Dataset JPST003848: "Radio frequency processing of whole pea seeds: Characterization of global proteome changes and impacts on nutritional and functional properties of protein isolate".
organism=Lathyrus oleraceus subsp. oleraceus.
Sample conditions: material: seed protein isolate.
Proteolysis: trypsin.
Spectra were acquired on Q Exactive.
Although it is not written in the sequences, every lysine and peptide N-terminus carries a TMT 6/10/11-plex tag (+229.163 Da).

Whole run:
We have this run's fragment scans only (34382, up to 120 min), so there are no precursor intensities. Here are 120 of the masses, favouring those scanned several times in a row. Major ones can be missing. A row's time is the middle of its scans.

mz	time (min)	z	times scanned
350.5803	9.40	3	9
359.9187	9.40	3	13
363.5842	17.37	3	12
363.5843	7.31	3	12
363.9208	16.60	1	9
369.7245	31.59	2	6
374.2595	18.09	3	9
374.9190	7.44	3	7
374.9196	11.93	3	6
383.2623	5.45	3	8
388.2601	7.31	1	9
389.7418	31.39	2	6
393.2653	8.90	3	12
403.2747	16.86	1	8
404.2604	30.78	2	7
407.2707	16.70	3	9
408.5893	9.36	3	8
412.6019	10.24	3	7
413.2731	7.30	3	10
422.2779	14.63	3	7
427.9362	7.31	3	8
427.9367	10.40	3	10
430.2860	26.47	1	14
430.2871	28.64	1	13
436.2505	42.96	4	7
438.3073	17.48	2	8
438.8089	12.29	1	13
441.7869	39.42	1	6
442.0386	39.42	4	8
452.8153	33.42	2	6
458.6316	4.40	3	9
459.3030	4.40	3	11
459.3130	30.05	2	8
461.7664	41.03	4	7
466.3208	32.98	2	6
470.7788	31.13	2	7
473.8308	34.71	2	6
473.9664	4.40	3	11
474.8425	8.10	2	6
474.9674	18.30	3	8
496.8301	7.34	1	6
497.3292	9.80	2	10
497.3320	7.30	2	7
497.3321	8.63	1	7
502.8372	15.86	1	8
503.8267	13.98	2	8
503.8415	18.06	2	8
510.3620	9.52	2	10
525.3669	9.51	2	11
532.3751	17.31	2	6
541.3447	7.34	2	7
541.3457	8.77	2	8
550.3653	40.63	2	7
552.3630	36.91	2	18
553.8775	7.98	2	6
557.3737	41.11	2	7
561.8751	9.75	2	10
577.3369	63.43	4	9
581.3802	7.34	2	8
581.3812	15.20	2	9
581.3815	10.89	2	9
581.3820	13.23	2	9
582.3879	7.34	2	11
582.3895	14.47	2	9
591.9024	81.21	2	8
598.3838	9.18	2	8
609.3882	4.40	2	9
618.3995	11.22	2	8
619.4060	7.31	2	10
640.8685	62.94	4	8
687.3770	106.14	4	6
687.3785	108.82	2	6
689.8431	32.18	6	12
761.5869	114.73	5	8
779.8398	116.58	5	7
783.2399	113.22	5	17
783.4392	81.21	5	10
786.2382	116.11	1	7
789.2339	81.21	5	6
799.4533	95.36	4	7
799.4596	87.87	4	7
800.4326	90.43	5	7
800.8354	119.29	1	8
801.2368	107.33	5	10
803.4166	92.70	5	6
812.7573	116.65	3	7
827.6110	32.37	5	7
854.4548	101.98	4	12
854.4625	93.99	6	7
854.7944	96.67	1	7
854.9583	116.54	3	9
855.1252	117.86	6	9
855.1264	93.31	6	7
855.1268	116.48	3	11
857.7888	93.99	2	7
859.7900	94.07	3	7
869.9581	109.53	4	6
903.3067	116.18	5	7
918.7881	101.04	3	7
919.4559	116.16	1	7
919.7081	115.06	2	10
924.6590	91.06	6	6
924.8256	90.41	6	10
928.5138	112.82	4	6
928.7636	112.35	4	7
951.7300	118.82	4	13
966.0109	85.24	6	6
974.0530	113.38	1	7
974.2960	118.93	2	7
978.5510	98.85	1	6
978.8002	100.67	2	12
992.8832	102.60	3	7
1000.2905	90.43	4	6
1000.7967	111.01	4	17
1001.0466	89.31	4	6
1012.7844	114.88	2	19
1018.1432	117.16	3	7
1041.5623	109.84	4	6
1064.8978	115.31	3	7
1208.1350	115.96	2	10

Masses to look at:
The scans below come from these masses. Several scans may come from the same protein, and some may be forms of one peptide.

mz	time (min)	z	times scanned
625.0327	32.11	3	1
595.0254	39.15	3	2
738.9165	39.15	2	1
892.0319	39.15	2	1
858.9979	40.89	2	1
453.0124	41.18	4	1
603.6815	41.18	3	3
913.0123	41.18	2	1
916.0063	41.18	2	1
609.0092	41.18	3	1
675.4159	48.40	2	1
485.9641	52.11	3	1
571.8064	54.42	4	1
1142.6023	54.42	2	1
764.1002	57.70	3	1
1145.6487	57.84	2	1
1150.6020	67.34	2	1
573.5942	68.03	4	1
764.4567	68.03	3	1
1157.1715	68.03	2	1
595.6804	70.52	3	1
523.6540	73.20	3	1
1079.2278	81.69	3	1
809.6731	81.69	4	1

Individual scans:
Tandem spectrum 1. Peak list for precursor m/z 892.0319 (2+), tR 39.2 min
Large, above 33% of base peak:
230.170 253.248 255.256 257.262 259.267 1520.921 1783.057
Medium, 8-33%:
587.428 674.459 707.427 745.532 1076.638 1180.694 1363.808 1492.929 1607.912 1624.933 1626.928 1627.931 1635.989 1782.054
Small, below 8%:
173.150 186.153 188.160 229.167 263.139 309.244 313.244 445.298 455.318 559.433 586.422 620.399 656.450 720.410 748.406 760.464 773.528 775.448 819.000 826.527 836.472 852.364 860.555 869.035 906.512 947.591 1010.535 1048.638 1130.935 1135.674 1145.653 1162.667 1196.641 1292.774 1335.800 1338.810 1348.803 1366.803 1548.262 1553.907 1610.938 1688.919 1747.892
Fragment matches: 230.170 intact tag, 263.139 y2, 559.433 a1, 587.428 b1, 620.399 y3, 656.450 b2-H2O, 674.459 b2, 707.427 y4, 745.532 a3, 773.528 b3, 836.472 y5, 860.555 b4, 947.591 b5, 1010.535 y7, 1048.638 a6, 1076.638 b6, 1145.653 b7-H2O, 1196.641 y9, 1492.929 a8, 1520.921 b8, 1783.057 precursor
Top hit: KSVSSESKPF (probable)
From: Cupin type-1 domain-containing protein (KIW84_056028, A0A9D4X1R0)

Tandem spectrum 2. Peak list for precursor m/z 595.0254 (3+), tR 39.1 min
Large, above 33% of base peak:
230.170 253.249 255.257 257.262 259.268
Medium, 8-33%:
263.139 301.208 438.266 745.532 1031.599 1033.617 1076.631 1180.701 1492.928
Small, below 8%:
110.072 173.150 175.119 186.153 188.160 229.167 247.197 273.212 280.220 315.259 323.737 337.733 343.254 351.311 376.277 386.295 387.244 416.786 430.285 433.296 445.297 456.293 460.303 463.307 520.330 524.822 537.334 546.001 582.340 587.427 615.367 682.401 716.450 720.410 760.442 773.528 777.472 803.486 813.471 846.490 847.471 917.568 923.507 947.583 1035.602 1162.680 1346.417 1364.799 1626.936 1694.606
Same neutral mass as scan 1, at another charge and at about the same time. Recurring here: scan 1's b1, b3, b5, b6 and y2.
Fragment matches: 230.170 intact tag, 263.139 y2, 337.733 b2(2+), 582.340 b7(2+), 587.427 b1, 745.532 a3, 773.528 b3, 923.507 y6, 947.583 b5, 1076.631 b6
Top hit: KSVSSESKPF (probable)
From: Cupin type-1 domain-containing protein (KIW84_056028, A0A9D4X1R0)

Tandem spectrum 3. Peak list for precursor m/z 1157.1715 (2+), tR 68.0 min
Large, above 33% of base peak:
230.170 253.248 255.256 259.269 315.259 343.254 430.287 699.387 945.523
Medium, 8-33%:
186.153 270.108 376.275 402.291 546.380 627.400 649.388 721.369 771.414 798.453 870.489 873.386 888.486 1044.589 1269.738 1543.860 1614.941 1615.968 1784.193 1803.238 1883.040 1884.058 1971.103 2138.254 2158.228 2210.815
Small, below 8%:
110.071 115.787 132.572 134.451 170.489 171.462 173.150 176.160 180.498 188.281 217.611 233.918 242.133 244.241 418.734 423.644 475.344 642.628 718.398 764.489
Fragment matches: none made
Top hit: not identified

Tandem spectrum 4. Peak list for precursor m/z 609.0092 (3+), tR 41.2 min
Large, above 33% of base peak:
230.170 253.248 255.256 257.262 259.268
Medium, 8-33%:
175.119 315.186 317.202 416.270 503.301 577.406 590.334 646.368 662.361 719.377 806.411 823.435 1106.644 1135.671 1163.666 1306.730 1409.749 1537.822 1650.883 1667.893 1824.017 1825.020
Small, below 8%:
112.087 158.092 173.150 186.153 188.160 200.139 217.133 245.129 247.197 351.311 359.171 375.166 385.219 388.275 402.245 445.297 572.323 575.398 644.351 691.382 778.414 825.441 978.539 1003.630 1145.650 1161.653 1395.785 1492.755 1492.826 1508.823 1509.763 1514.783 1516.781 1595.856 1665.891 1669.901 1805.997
Fragment matches: 112.087 imm(R-NH3), 158.092 y1-NH3, 175.119 y1, 230.170 intact tag, 317.202 b1, 375.166 internal-P(+15.99)FN, 385.219 y3-NH3, 388.275 a2, 402.245 y3, 416.270 b2, 503.301 b3, 572.323 b4-H2O, 590.334 b4, 662.361 y5, 691.382 a5, 719.377 b5, 778.414 a6, 806.411 b6, 1106.644 y7, 1135.671 a7, 1145.650 b7-H2O, 1163.666 b7, 1409.749 y10, 1508.823 y11, 1537.822 b10, 1825.020 precursor
Top hit: SVSSESKP(+15.99)FNLR (favoured)
From: Cupin type-1 domain-containing protein (KIW84_056028, A0A9D4X1R0), if the peptide is right

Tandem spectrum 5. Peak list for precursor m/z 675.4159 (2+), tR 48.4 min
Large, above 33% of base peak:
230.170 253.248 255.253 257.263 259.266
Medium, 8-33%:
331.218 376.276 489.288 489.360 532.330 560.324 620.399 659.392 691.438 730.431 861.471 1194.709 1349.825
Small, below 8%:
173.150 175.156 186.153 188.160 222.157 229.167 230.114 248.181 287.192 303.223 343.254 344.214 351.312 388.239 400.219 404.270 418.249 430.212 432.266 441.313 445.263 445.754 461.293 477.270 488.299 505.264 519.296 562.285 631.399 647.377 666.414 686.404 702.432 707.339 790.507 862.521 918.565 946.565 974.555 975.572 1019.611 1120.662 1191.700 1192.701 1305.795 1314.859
Fragment matches: 230.114 internal-TGA, 230.170 intact tag, 303.223 a1, 331.218 b1, 376.276 y1, 404.270 a2, 432.266 b2, 461.293 a3, 489.288 b3, 489.360 y2, 532.330 a4, 560.324 b4, 620.399 y3, 631.399 a5, 659.392 b5, 666.414 precursor-H2O(2+), 691.438 y4, 702.432 a6, 730.431 b6, 790.507 y5, 861.471 b7, 918.565 y7, 946.565 a8, 974.555 b8, 1019.611 y8, 1349.825 precursor
Top hit: TTGAVAMLK (secure)
From: CCT-theta (KIW84_061193, A0A9D4W3Q5)

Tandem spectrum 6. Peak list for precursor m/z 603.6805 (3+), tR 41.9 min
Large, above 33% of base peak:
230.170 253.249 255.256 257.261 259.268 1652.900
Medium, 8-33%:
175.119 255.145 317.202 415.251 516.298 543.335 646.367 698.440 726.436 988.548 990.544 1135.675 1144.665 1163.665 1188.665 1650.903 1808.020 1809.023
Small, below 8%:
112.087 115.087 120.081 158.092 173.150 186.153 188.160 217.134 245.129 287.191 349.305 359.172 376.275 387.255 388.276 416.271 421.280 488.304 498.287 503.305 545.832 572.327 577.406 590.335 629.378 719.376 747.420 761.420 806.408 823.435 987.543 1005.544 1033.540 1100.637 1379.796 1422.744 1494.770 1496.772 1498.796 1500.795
Fragment matches: 112.087 imm(R-NH3), 120.081 imm(F), 158.092 y1-NH3, 175.119 y1, 230.170 intact tag, 317.202 b1, 388.276 a2, 416.271 b2, 503.305 b3, 545.832 y7(2+), 572.327 b4-H2O, 590.335 b4, 646.367 y5, 719.376 b5, 761.420 b10(2+), 806.408 b6, 1135.675 a7, 1163.665 b7, 1809.023 precursor
Top hit: SVSSESKPFNLR (probable)
From: Cupin type-1 domain-containing protein (KIW84_056028, A0A9D4X1R0)

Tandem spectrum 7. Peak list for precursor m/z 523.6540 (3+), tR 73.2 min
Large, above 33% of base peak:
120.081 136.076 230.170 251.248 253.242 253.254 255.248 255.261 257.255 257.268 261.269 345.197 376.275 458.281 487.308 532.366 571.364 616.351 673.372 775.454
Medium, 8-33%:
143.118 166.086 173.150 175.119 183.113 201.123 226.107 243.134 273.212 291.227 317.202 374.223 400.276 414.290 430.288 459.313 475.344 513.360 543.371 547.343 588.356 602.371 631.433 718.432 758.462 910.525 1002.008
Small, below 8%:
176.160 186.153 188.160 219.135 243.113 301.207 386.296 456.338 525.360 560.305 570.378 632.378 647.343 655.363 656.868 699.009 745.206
Fragment matches: 120.081 imm(F), 136.076 imm(Y), 230.170 intact tag, 317.202 a1, 345.197 b1, 376.275 y1, 430.288 a2, 458.281 b2, 475.344 y2, 532.366 y3, 543.371 a3, 571.364 b3, 631.433 y4, 718.432 b4, 775.454 b5
Top hit: DLIFGYVGVK (secure)
From: Protein disulfide-isomerase 5-2 (KIW84_065079, A0A9D4WEF3)

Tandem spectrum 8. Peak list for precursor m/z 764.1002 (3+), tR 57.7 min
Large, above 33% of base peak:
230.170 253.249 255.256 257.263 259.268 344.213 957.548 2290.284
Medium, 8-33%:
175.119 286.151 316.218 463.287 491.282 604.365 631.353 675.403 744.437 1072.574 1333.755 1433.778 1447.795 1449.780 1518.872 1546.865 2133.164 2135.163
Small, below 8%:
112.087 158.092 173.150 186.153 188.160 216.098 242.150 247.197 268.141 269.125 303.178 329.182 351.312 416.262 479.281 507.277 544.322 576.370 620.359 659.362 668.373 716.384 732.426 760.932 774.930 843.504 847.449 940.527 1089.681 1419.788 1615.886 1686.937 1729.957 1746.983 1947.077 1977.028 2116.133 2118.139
Fragment matches: 112.087 imm(R-NH3), 158.092 y1-NH3, 175.119 y1, 230.170 intact tag, 242.150 internal-LAG, 286.151 y2-NH3, 303.178 y2, 316.218 a1, 329.182 internal-ISQ, 344.213 b1, 416.262 y3, 463.287 a2, 479.281 y8(2+), 491.282 b2, 544.322 y4, 576.370 a3, 604.365 b3, 631.353 y5, 675.403 b4, 732.426 b5, 744.437 y6, 843.504 y7, 940.527 y8-NH3, 957.548 y8, 1072.574 y9, 1089.681 b6, 1333.755 b8, 1447.795 b9, 1518.872 a10, 1546.865 b10, 1615.886 y12, 1686.937 y13, 1729.957 b12-NH3, 1746.983 b12, 1947.077 y15, 2290.284 precursor
Top hit: NFLAGKEDNVISQIQR (secure)
From: Cupin type-1 domain-containing protein (KIW84_056028, A0A9D4X1R0)

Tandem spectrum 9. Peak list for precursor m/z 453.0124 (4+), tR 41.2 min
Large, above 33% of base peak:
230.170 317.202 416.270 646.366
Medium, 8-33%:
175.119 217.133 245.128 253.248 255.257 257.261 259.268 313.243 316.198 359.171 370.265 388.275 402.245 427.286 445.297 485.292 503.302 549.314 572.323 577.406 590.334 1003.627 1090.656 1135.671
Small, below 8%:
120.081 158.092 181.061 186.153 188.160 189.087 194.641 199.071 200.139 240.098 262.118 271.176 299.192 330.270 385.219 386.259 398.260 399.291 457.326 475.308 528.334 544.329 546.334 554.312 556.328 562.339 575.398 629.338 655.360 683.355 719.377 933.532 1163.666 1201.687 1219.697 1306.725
Same neutral mass as scan 6, in a different charge state. Shared peaks include scan 6's b1, b2, b3, b4, b5, b7, y1 and y5.
Fragment matches: 120.081 imm(F), 158.092 y1-NH3, 175.119 y1, 217.133 internal-PF-CO, 230.170 intact tag, 245.128 internal-PF, 262.118 internal-FN, 271.176 y2-NH3, 317.202 b1, 359.171 internal-PFN, 385.219 y3-NH3, 388.275 a2, 398.260 b2-H2O, 402.245 y3, 416.270 b2, 427.286 internal-SK-H2O, 445.297 internal-SK, 475.308 a3, 485.292 b3-H2O, 503.302 b3, 549.314 y4, 562.339 a4, 572.323 b4-H2O, 590.334 b4, 629.338 y5-NH3, 646.366 y5, 719.377 b5, 1003.627 y6, 1090.656 y7, 1135.671 a7, 1163.666 b7, 1201.687 y8-H2O, 1219.697 y8, 1306.725 y9
Top hit: SVSSESKPFNLR (secure)
From: Cupin type-1 domain-containing protein (KIW84_056028, A0A9D4X1R0)

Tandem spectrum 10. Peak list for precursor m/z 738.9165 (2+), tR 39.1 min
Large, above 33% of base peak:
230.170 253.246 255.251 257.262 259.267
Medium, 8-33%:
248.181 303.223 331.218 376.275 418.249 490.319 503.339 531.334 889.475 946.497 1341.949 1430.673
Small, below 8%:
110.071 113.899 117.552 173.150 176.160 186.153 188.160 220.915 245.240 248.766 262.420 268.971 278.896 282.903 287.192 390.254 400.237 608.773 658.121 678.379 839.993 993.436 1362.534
Fragment matches: 230.170 intact tag, 303.223 a1, 331.218 b1, 376.275 y1, 390.254 a2, 400.237 b2-H2O, 418.249 b2, 490.319 y2, 503.339 a3, 531.334 b3, 678.379 y4, 889.475 y6, 946.497 y7
Top hit: TSLGPNGMNK (secure)
From: CCT-theta (KIW84_061193, A0A9D4W3Q5)

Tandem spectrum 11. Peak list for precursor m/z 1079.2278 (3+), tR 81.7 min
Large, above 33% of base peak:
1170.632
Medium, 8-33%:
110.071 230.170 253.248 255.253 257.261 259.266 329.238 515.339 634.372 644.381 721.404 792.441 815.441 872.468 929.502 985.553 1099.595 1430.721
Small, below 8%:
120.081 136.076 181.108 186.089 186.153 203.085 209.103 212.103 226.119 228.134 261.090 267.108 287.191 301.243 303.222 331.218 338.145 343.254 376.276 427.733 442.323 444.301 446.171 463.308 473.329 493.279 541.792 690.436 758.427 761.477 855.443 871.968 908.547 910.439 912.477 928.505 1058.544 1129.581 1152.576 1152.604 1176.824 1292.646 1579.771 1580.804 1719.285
Fragment matches: 110.071 imm(H), 136.076 imm(Y), 181.108 internal-HA-CO, 186.089 internal-NA, 203.085 internal-AM, 209.103 internal-HA, 228.134 internal-LN, 230.170 intact tag, 261.090 internal-ME, 267.108 internal-EH, 303.222 a1, 331.218 b1, 338.145 internal-AEH, 376.276 y1, 444.301 b2, 446.171 internal-NAME, 463.308 y2, 515.339 b3, 634.372 y4, 644.381 b4, 721.404 y5, 758.427 b5, 792.441 y6, 815.441 b6, 855.443 b7-NH3, 872.468 b7, 912.477 y7-NH3, 929.502 y7, 985.553 b8, 1058.544 y8, 1099.595 b9, 1129.581 y9, 1170.632 b10, 1292.646 y10, 1430.721 b12
Top hit: TLAENGGLNAMEIISSLYAEHASGNSK (secure)
From: CCT-theta (KIW84_061193, A0A9D4W3Q5)

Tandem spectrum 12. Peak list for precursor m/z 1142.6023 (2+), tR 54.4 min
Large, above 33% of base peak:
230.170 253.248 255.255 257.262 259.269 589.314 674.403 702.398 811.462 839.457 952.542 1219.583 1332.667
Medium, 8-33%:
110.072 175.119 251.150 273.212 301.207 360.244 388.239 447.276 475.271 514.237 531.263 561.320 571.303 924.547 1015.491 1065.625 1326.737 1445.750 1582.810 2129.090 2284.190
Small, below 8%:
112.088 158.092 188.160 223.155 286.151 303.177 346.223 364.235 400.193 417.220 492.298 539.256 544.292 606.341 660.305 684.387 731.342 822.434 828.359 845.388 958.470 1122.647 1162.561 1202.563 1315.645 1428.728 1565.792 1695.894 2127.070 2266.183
Fragment matches: 110.072 imm(H), 112.088 imm(R-NH3), 158.092 y1-NH3, 175.119 y1, 223.155 internal-LH-CO, 230.170 intact tag, 251.150 internal-LH, 273.212 a1, 286.151 y2-NH3, 301.207 b1, 303.177 y2, 360.244 a2, 364.235 internal-LHL, 388.239 b2, 400.193 y3-NH3, 417.220 y3, 447.276 a3, 475.271 b3, 514.237 y4-NH3, 531.263 y4, 561.320 a4, 571.303 b4-H2O, 589.314 b4, 660.305 y5, 674.403 a5, 684.387 b5-H2O, 702.398 b5, 731.342 y6, 811.462 a6, 822.434 b6-NH3, 828.359 y7-NH3, 839.457 b6, 845.388 y7, 924.547 a7, 952.542 b7, 958.470 y8, 1015.491 y9, 1065.625 b8, 1122.647 b9, 1162.561 y10, 1202.563 y11-NH3, 1219.583 y11, 1315.645 y12-NH3, 1326.737 b11, 1332.667 y12, 1428.728 y13-NH3, 1445.750 y13, 1565.792 y14-NH3, 1582.810 y14, 1695.894 y15, 2284.190 precursor
Top hit: ASSNLHLLGFGINAENNQR (secure)
From: Cupin type-1 domain-containing protein (KIW84_056028, A0A9D4X1R0)

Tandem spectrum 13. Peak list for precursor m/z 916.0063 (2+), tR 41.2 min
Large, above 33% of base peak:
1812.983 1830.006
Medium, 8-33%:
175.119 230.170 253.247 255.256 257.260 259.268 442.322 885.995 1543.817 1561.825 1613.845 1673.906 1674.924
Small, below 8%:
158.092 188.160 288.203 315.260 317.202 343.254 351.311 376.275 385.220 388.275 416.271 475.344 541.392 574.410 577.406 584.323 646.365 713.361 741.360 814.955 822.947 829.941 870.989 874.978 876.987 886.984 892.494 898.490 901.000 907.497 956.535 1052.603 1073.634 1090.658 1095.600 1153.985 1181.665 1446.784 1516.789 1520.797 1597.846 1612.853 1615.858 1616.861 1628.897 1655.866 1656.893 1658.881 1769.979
Fragment matches: 158.092 y1-NH3, 175.119 y1, 230.170 intact tag, 288.203 y2, 317.202 b1, 385.220 y3-NH3, 388.275 a2, 416.271 b2, 584.323 b7-H2O(2+), 646.365 y5, 713.361 a5, 741.360 b5, 907.497 precursor-NH3(2+), 1073.634 y7-NH3, 1090.658 y7, 1543.817 b10, 1628.897 a11, 1656.893 b11
Top hit: SVSSESKPFNLR, carrying a sodium ion in place of a proton (+21.982 Da) at an undetermined site (uncertain)
From: Cupin type-1 domain-containing protein (KIW84_056028, A0A9D4X1R0), if the peptide is right

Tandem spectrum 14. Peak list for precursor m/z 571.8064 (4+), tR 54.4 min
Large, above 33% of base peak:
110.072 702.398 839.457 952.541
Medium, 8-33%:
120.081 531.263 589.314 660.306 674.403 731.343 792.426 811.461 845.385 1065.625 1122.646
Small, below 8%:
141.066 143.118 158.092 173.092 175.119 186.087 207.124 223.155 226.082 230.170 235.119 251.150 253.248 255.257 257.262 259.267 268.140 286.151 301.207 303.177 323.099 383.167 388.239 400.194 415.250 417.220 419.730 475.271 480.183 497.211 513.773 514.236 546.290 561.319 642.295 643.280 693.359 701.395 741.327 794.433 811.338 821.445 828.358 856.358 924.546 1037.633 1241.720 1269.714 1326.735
Same neutral mass as scan 12, at another charge and at about the same time. Recurring here: that scan's b11, y1, y2, y3, y4, y5, y6 and y7.
Fragment matches: 110.072 imm(H), 120.081 imm(F), 158.092 y1-NH3, 175.119 y1, 186.087 internal-NA, 223.155 internal-LH-CO, 230.170 intact tag, 251.150 internal-LH, 286.151 y2-NH3, 301.207 b1, 303.177 y2, 388.239 b2, 400.194 y3-NH3, 417.220 y3, 475.271 b3, 514.236 y4-NH3, 531.263 y4, 561.319 a4, 589.314 b4, 642.295 y5-H2O, 643.280 y5-NH3, 660.306 y5, 674.403 a5, 702.398 b5, 731.343 y6, 811.461 a6, 821.445 b6-H2O, 828.358 y7-NH3, 839.457 b6, 845.385 y7, 924.546 a7, 952.541 b7, 1037.633 a8, 1065.625 b8, 1122.646 b9, 1241.720 a10, 1269.714 b10, 1326.735 b11
Top hit: ASSNLHLLGFGINAENNQR (secure)
From: Cupin type-1 domain-containing protein (KIW84_056028, A0A9D4X1R0)

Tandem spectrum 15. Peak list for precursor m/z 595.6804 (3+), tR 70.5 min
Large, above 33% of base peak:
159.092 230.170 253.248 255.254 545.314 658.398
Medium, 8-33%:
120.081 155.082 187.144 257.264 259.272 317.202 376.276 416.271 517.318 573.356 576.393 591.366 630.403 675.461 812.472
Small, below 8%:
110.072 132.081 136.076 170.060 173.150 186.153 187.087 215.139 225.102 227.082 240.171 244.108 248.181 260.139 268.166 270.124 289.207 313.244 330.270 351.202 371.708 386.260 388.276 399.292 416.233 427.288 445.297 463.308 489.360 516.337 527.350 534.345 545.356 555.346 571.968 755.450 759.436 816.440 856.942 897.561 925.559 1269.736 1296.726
Fragment matches: none made
Top hit: no reliable match

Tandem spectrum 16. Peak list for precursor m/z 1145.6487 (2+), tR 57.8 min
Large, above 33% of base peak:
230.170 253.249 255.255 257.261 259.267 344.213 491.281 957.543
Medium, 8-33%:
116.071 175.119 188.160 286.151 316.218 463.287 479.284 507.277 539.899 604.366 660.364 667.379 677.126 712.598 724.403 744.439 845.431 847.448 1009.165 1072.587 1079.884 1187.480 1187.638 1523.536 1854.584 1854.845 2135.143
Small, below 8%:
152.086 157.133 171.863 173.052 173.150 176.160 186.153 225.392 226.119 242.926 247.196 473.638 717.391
The same neutral mass as scan 8, in a different charge state and at about the same time. Recurring here: that scan's b1, b2, b3, y1, y6, y8 and y9.
Fragment matches: 175.119 y1, 230.170 intact tag, 286.151 y2-NH3, 316.218 a1, 344.213 b1, 463.287 a2, 491.281 b2, 604.366 b3, 667.379 b8(2+), 724.403 b9(2+), 744.439 y6, 957.543 y8, 1072.587 y9
Top hit: NFLAGKEDNVISQIQR (secure)
From: Cupin type-1 domain-containing protein (KIW84_056028, A0A9D4X1R0)

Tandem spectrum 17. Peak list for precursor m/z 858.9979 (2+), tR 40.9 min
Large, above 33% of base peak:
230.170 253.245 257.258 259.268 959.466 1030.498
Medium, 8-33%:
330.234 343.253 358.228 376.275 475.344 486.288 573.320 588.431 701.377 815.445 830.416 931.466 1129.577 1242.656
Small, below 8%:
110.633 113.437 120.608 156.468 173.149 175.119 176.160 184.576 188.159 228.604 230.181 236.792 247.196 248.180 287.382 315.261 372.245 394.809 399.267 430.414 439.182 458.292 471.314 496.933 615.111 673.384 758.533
Fragment matches: 230.170 intact tag, 330.234 a1, 358.228 b1, 376.275 y1, 458.292 a2, 475.344 y2, 486.288 b2, 573.320 b3, 588.431 y3, 673.384 a4, 701.377 b4, 758.533 y5, 830.416 b5, 931.466 a6, 959.466 b6, 1030.498 b7, 1129.577 b8, 1242.656 b9
Top hit: QQSQEEAVIVK (secure)
From: Cupin type-1 domain-containing protein (KIW84_056028, A0A9D4X1R0)

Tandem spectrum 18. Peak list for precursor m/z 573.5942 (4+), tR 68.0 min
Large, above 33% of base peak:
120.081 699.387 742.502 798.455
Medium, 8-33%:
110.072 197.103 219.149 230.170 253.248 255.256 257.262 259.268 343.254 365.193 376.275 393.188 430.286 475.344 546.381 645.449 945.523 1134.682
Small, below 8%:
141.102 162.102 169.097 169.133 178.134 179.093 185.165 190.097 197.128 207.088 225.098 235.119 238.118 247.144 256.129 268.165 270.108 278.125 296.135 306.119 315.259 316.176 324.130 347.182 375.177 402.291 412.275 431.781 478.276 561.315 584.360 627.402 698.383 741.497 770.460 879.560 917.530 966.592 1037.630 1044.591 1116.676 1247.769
Fragment matches: 110.072 imm(H), 120.081 imm(F), 141.102 internal-PA-CO, 169.097 internal-PA, 169.133 internal-PV-CO, 197.103 internal-SH-CO, 197.128 internal-PV, 207.088 internal-SH-H2O, 219.149 internal-VF-CO, 225.098 internal-SH, 230.170 intact tag, 235.119 internal-HP, 238.118 internal-PAS-H2O, 247.144 internal-VF, 256.129 internal-PAS, 268.165 internal-PVA, 270.108 internal-PGD, 278.125 internal-ASH-H2O, 296.135 internal-ASH, 315.259 a1, 343.254 b1, 376.275 y1, 393.188 internal-PASH, 402.291 a2, 412.275 b2-H2O, 430.286 b2, 475.344 y2, 546.381 y3, 584.360 b4, 645.449 y4, 699.387 b5, 742.502 y5, 770.460 a6, 798.455 b6, 879.560 y6, 917.530 a7, 945.523 b7, 966.592 y7, 1037.630 y8, 1044.591 b8, 1116.676 y9-H2O, 1134.682 y9, 1247.769 y10
Top hit: LSPGDVFVIPASHPVAVK (secure)
From: Cupin type-1 domain-containing protein (KIW84_056028, A0A9D4X1R0)

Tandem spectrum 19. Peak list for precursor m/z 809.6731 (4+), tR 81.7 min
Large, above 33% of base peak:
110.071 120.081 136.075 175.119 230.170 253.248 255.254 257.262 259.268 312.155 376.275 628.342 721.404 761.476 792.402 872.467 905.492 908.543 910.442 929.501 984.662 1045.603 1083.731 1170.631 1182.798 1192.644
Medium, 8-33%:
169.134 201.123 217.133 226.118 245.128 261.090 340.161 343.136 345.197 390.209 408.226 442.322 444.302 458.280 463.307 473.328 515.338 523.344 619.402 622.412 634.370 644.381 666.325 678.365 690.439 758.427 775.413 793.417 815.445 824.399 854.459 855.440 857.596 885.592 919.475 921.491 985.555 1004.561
Same neutral mass as scan 11, in a different charge state and at about the same time. Recurring here: that scan's b7, b8, b10, y1, y2, y4, y5 and y7.
Fragment matches: 110.071 imm(H), 136.075 imm(Y), 230.170 intact tag, 376.275 y1, 444.302 b2, 463.307 y2, 515.338 b3, 634.370 y4, 644.381 b4, 721.404 y5, 758.427 b5, 775.413 y6-NH3, 815.445 b6, 854.459 b7-H2O, 855.440 b7-NH3, 872.467 b7, 929.501 y7, 985.555 b8, 1170.631 b10
Top hit: TLAENGGLNAMEIISSLYAEHASGNSK (secure)
From: CCT-theta (KIW84_061193, A0A9D4W3Q5)

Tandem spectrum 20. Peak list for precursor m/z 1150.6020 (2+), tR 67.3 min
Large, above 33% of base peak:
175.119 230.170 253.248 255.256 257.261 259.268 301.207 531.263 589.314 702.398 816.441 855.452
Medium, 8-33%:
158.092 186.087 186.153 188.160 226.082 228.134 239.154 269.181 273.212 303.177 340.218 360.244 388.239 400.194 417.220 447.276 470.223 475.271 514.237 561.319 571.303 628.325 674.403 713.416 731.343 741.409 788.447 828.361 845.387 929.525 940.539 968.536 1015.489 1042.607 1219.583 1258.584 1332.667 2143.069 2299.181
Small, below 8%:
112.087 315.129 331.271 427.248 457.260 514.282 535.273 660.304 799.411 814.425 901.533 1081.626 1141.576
Against scan 14, the neutral mass is about 15.99 Da heavier. Shared peaks include scan 14's b5, y1, y2, y3, y4, y5, y6 and y7. Moved by the same mass: scan 14's b6 to 855.452, b7 to 968.536, b8 to 1081.626.
Fragment matches: 112.087 imm(R-NH3), 158.092 y1-NH3, 175.119 y1, 186.087 internal-NA, 228.134 internal-NL, 230.170 intact tag, 273.212 a1, 301.207 b1, 303.177 y2, 315.129 internal-NAE, 360.244 a2, 388.239 b2, 400.194 y3-NH3, 417.220 y3, 447.276 a3, 457.260 b3-H2O, 475.271 b3, 514.237 y4-NH3, 531.263 y4, 561.319 a4, 571.303 b4-H2O, 589.314 b4, 660.304 y5, 674.403 a5, 702.398 b5, 731.343 y6, 828.361 y7-NH3, 845.387 y7, 855.452 b6, 940.539 a7, 968.536 b7, 1015.489 y9, 1081.626 b8, 1219.583 y11, 1332.667 y12
Top hit: ASSNLH(+15.99)LLGFGINAENNQR (probable)
From: Cupin type-1 domain-containing protein (KIW84_056028, A0A9D4X1R0)

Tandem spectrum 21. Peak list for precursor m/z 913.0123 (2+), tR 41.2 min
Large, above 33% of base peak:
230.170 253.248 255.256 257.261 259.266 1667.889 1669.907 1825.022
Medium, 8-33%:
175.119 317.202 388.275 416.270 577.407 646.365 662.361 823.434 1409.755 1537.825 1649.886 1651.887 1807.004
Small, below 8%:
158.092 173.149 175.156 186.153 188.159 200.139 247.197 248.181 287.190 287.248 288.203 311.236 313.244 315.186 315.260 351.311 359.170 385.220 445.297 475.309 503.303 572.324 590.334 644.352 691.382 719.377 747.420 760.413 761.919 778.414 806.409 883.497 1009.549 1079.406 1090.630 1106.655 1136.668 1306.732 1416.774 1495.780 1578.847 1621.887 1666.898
Compared with scan 9, the neutral mass is about 15.99 Da heavier. The peaks in common include scan 9's b1, b2, b3, b4, b5 and y1. Moved by the same mass: scan 9's y5 to 662.361, y7 to 1106.655.
Fragment matches: 158.092 y1-NH3, 175.119 y1, 230.170 intact tag, 288.203 y2, 317.202 b1, 385.220 y3-NH3, 388.275 a2, 416.270 b2, 475.309 a3, 503.303 b3, 572.324 b4-H2O, 590.334 b4, 662.361 y5, 691.382 a5, 719.377 b5, 760.413 b10-H2O(2+), 778.414 a6, 806.409 b6, 1106.655 y7, 1409.755 y10, 1537.825 b10, 1825.022 precursor
Top hit: SVSSESKP(+15.99)FNLR (favoured)
From: Cupin type-1 domain-containing protein (KIW84_056028, A0A9D4X1R0), if the peptide is right

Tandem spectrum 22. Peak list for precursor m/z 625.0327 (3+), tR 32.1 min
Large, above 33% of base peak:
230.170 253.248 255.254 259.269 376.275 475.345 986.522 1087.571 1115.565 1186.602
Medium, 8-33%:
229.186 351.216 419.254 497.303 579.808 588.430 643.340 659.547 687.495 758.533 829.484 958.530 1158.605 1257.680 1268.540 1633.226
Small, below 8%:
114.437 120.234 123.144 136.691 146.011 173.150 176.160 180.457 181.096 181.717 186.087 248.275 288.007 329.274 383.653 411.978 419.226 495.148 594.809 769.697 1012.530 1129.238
Against scan 17, the neutral mass is about 156.10 Da heavier. Recurring here: scan 17's y1, y2, y3 and y5. Moved by the same mass: scan 17's b5 to 986.522 (b6 here), b6 to 1115.565 (b7 here), b7 to 1186.602 (b8 here).
Fragment matches: 230.170 intact tag, 376.275 y1, 475.345 y2, 497.303 b2-NH3, 588.430 y3, 643.340 b9(2+), 687.495 y4, 758.533 y5, 958.530 a6, 986.522 b6, 1087.571 a7, 1115.565 b7, 1158.605 a8, 1186.602 b8
Top hit: RQQSQEEAVIVK (secure)
From: Cupin type-1 domain-containing protein (KIW84_056028, A0A9D4X1R0)

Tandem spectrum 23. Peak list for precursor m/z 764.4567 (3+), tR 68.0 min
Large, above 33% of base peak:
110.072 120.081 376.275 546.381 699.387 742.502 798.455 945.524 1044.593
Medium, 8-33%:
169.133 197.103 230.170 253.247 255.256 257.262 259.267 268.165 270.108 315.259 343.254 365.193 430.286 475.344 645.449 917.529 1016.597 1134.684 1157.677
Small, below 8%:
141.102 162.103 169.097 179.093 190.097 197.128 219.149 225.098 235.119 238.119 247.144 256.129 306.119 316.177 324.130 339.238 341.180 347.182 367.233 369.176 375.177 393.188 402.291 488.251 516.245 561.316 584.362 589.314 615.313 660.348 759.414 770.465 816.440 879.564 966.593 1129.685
Same neutral mass as scan 18, at another charge and at about the same time. Recurring here: scan 18's y1, y2, y3, y4, y5, y6, y7 and y9.
Fragment matches: 110.072 imm(H), 120.081 imm(F), 141.102 internal-PA-CO, 169.097 internal-PA, 169.133 internal-PV-CO, 197.103 internal-SH-CO, 197.128 internal-PV, 219.149 internal-VF-CO, 225.098 internal-SH, 230.170 intact tag, 235.119 internal-HP, 238.119 internal-PAS-H2O, 247.144 internal-VF, 256.129 internal-PAS, 268.165 internal-PVA, 270.108 internal-PGD, 315.259 a1, 343.254 b1, 367.233 internal-PVAV, 369.176 internal-PGDV, 376.275 y1, 393.188 internal-PASH, 402.291 a2, 430.286 b2, 475.344 y2, 516.245 internal-PGDVF, 546.381 y3, 584.362 b4, 615.313 internal-PGDVFV, 645.449 y4, 699.387 b5, 742.502 y5, 770.465 a6, 798.455 b6, 879.564 y6, 917.529 a7, 945.524 b7, 966.593 y7, 1016.597 a8, 1044.593 b8, 1129.685 a9, 1134.684 y9, 1157.677 b9
Top hit: LSPGDVFVIPASHPVAVK (secure)
From: Cupin type-1 domain-containing protein (KIW84_056028, A0A9D4X1R0)

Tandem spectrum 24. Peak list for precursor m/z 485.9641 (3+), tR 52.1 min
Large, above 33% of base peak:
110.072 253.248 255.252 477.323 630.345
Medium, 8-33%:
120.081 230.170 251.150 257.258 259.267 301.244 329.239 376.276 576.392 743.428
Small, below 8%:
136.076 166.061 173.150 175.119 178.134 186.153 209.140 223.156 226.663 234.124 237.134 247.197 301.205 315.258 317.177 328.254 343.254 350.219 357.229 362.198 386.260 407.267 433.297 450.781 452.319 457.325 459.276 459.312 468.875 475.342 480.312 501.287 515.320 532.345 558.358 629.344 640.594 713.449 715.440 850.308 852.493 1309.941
Fragment matches: 110.072 imm(H), 209.140 internal-HV-CO, 223.156 internal-LH-CO, 230.170 intact tag, 237.134 internal-HV, 251.150 internal-LH, 301.244 a1, 329.239 b1, 350.219 internal-LHV, 357.229 y4(2+), 376.276 y1, 459.312 y2-H2O, 477.323 y2, 515.320 b2, 576.392 y3, 630.345 b3, 713.449 y4, 743.428 b4
Top hit: VWDLHVTK (secure)
From: a variant or close relative of CCT-theta (KIW84_061193, A0A9D4W3Q5)

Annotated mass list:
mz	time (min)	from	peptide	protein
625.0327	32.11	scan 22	RQQSQEEAVIVK	Cupin type-1 domain-containing protein (A0A9D4X1R0)
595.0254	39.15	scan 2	KSVSSESKPF	Cupin type-1 domain-containing protein (A0A9D4X1R0)
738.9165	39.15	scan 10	TSLGPNGMNK	CCT-theta (A0A9D4W3Q5)
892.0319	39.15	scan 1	KSVSSESKPF	Cupin type-1 domain-containing protein (A0A9D4X1R0)
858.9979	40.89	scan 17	QQSQEEAVIVK	Cupin type-1 domain-containing protein (A0A9D4X1R0)
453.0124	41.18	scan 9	SVSSESKPFNLR	Cupin type-1 domain-containing protein (A0A9D4X1R0)
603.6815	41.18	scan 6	SVSSESKPFNLR	Cupin type-1 domain-containing protein (A0A9D4X1R0)
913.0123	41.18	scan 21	SVSSESKP(+15.99)FNLR (uncertain)	Cupin type-1 domain-containing protein (A0A9D4X1R0), if the peptide is right
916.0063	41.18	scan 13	SVSSESKPFNLR with a sodium ion in place of a proton (+21.982 Da); the site is not settled (only a guess)	Cupin type-1 domain-containing protein (A0A9D4X1R0), if the peptide is right
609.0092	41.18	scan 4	SVSSESKP(+15.99)FNLR (uncertain)	Cupin type-1 domain-containing protein (A0A9D4X1R0), if the peptide is right
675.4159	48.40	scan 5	TTGAVAMLK	CCT-theta (A0A9D4W3Q5)
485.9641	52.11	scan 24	VWDLHVTK	a variant or close relative of CCT-theta (A0A9D4W3Q5)
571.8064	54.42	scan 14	ASSNLHLLGFGINAENNQR	Cupin type-1 domain-containing protein (A0A9D4X1R0)
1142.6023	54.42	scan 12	ASSNLHLLGFGINAENNQR	Cupin type-1 domain-containing protein (A0A9D4X1R0)
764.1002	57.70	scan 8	NFLAGKEDNVISQIQR	Cupin type-1 domain-containing protein (A0A9D4X1R0)
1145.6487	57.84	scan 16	NFLAGKEDNVISQIQR	Cupin type-1 domain-containing protein (A0A9D4X1R0)
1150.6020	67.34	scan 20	ASSNLH(+15.99)LLGFGINAENNQR	Cupin type-1 domain-containing protein (A0A9D4X1R0)
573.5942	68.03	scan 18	LSPGDVFVIPASHPVAVK	Cupin type-1 domain-containing protein (A0A9D4X1R0)
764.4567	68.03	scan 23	LSPGDVFVIPASHPVAVK	Cupin type-1 domain-containing protein (A0A9D4X1R0)
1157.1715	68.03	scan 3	no label	-
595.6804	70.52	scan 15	no label	-
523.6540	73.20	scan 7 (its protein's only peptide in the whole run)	DLIFGYVGVK	Protein disulfide-isomerase 5-2 (A0A9D4WEF3) (rests on one peptide)
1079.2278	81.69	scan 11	TLAENGGLNAMEIISSLYAEHASGNSK	CCT-theta (A0A9D4W3Q5)
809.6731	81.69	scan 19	TLAENGGLNAMEIISSLYAEHASGNSK	CCT-theta (A0A9D4W3Q5)

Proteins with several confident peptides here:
- Scans 1, 2, 6, 8, 9, 12, 14, 16, 17, 18, 20, 22 and 23: 7 peptides of Cupin type-1 domain-containing protein (KIW84_056028, A0A9D4X1R0). These scans cover residues 215-226, 245-257 and 359-411 of its 463 residues. Scans 4, 13 and 21 may belong here too.
- Scans 5, 10, 11, 19 and 24: 4 peptides of CCT-theta (KIW84_061193, A0A9D4W3Q5) or of its close relatives.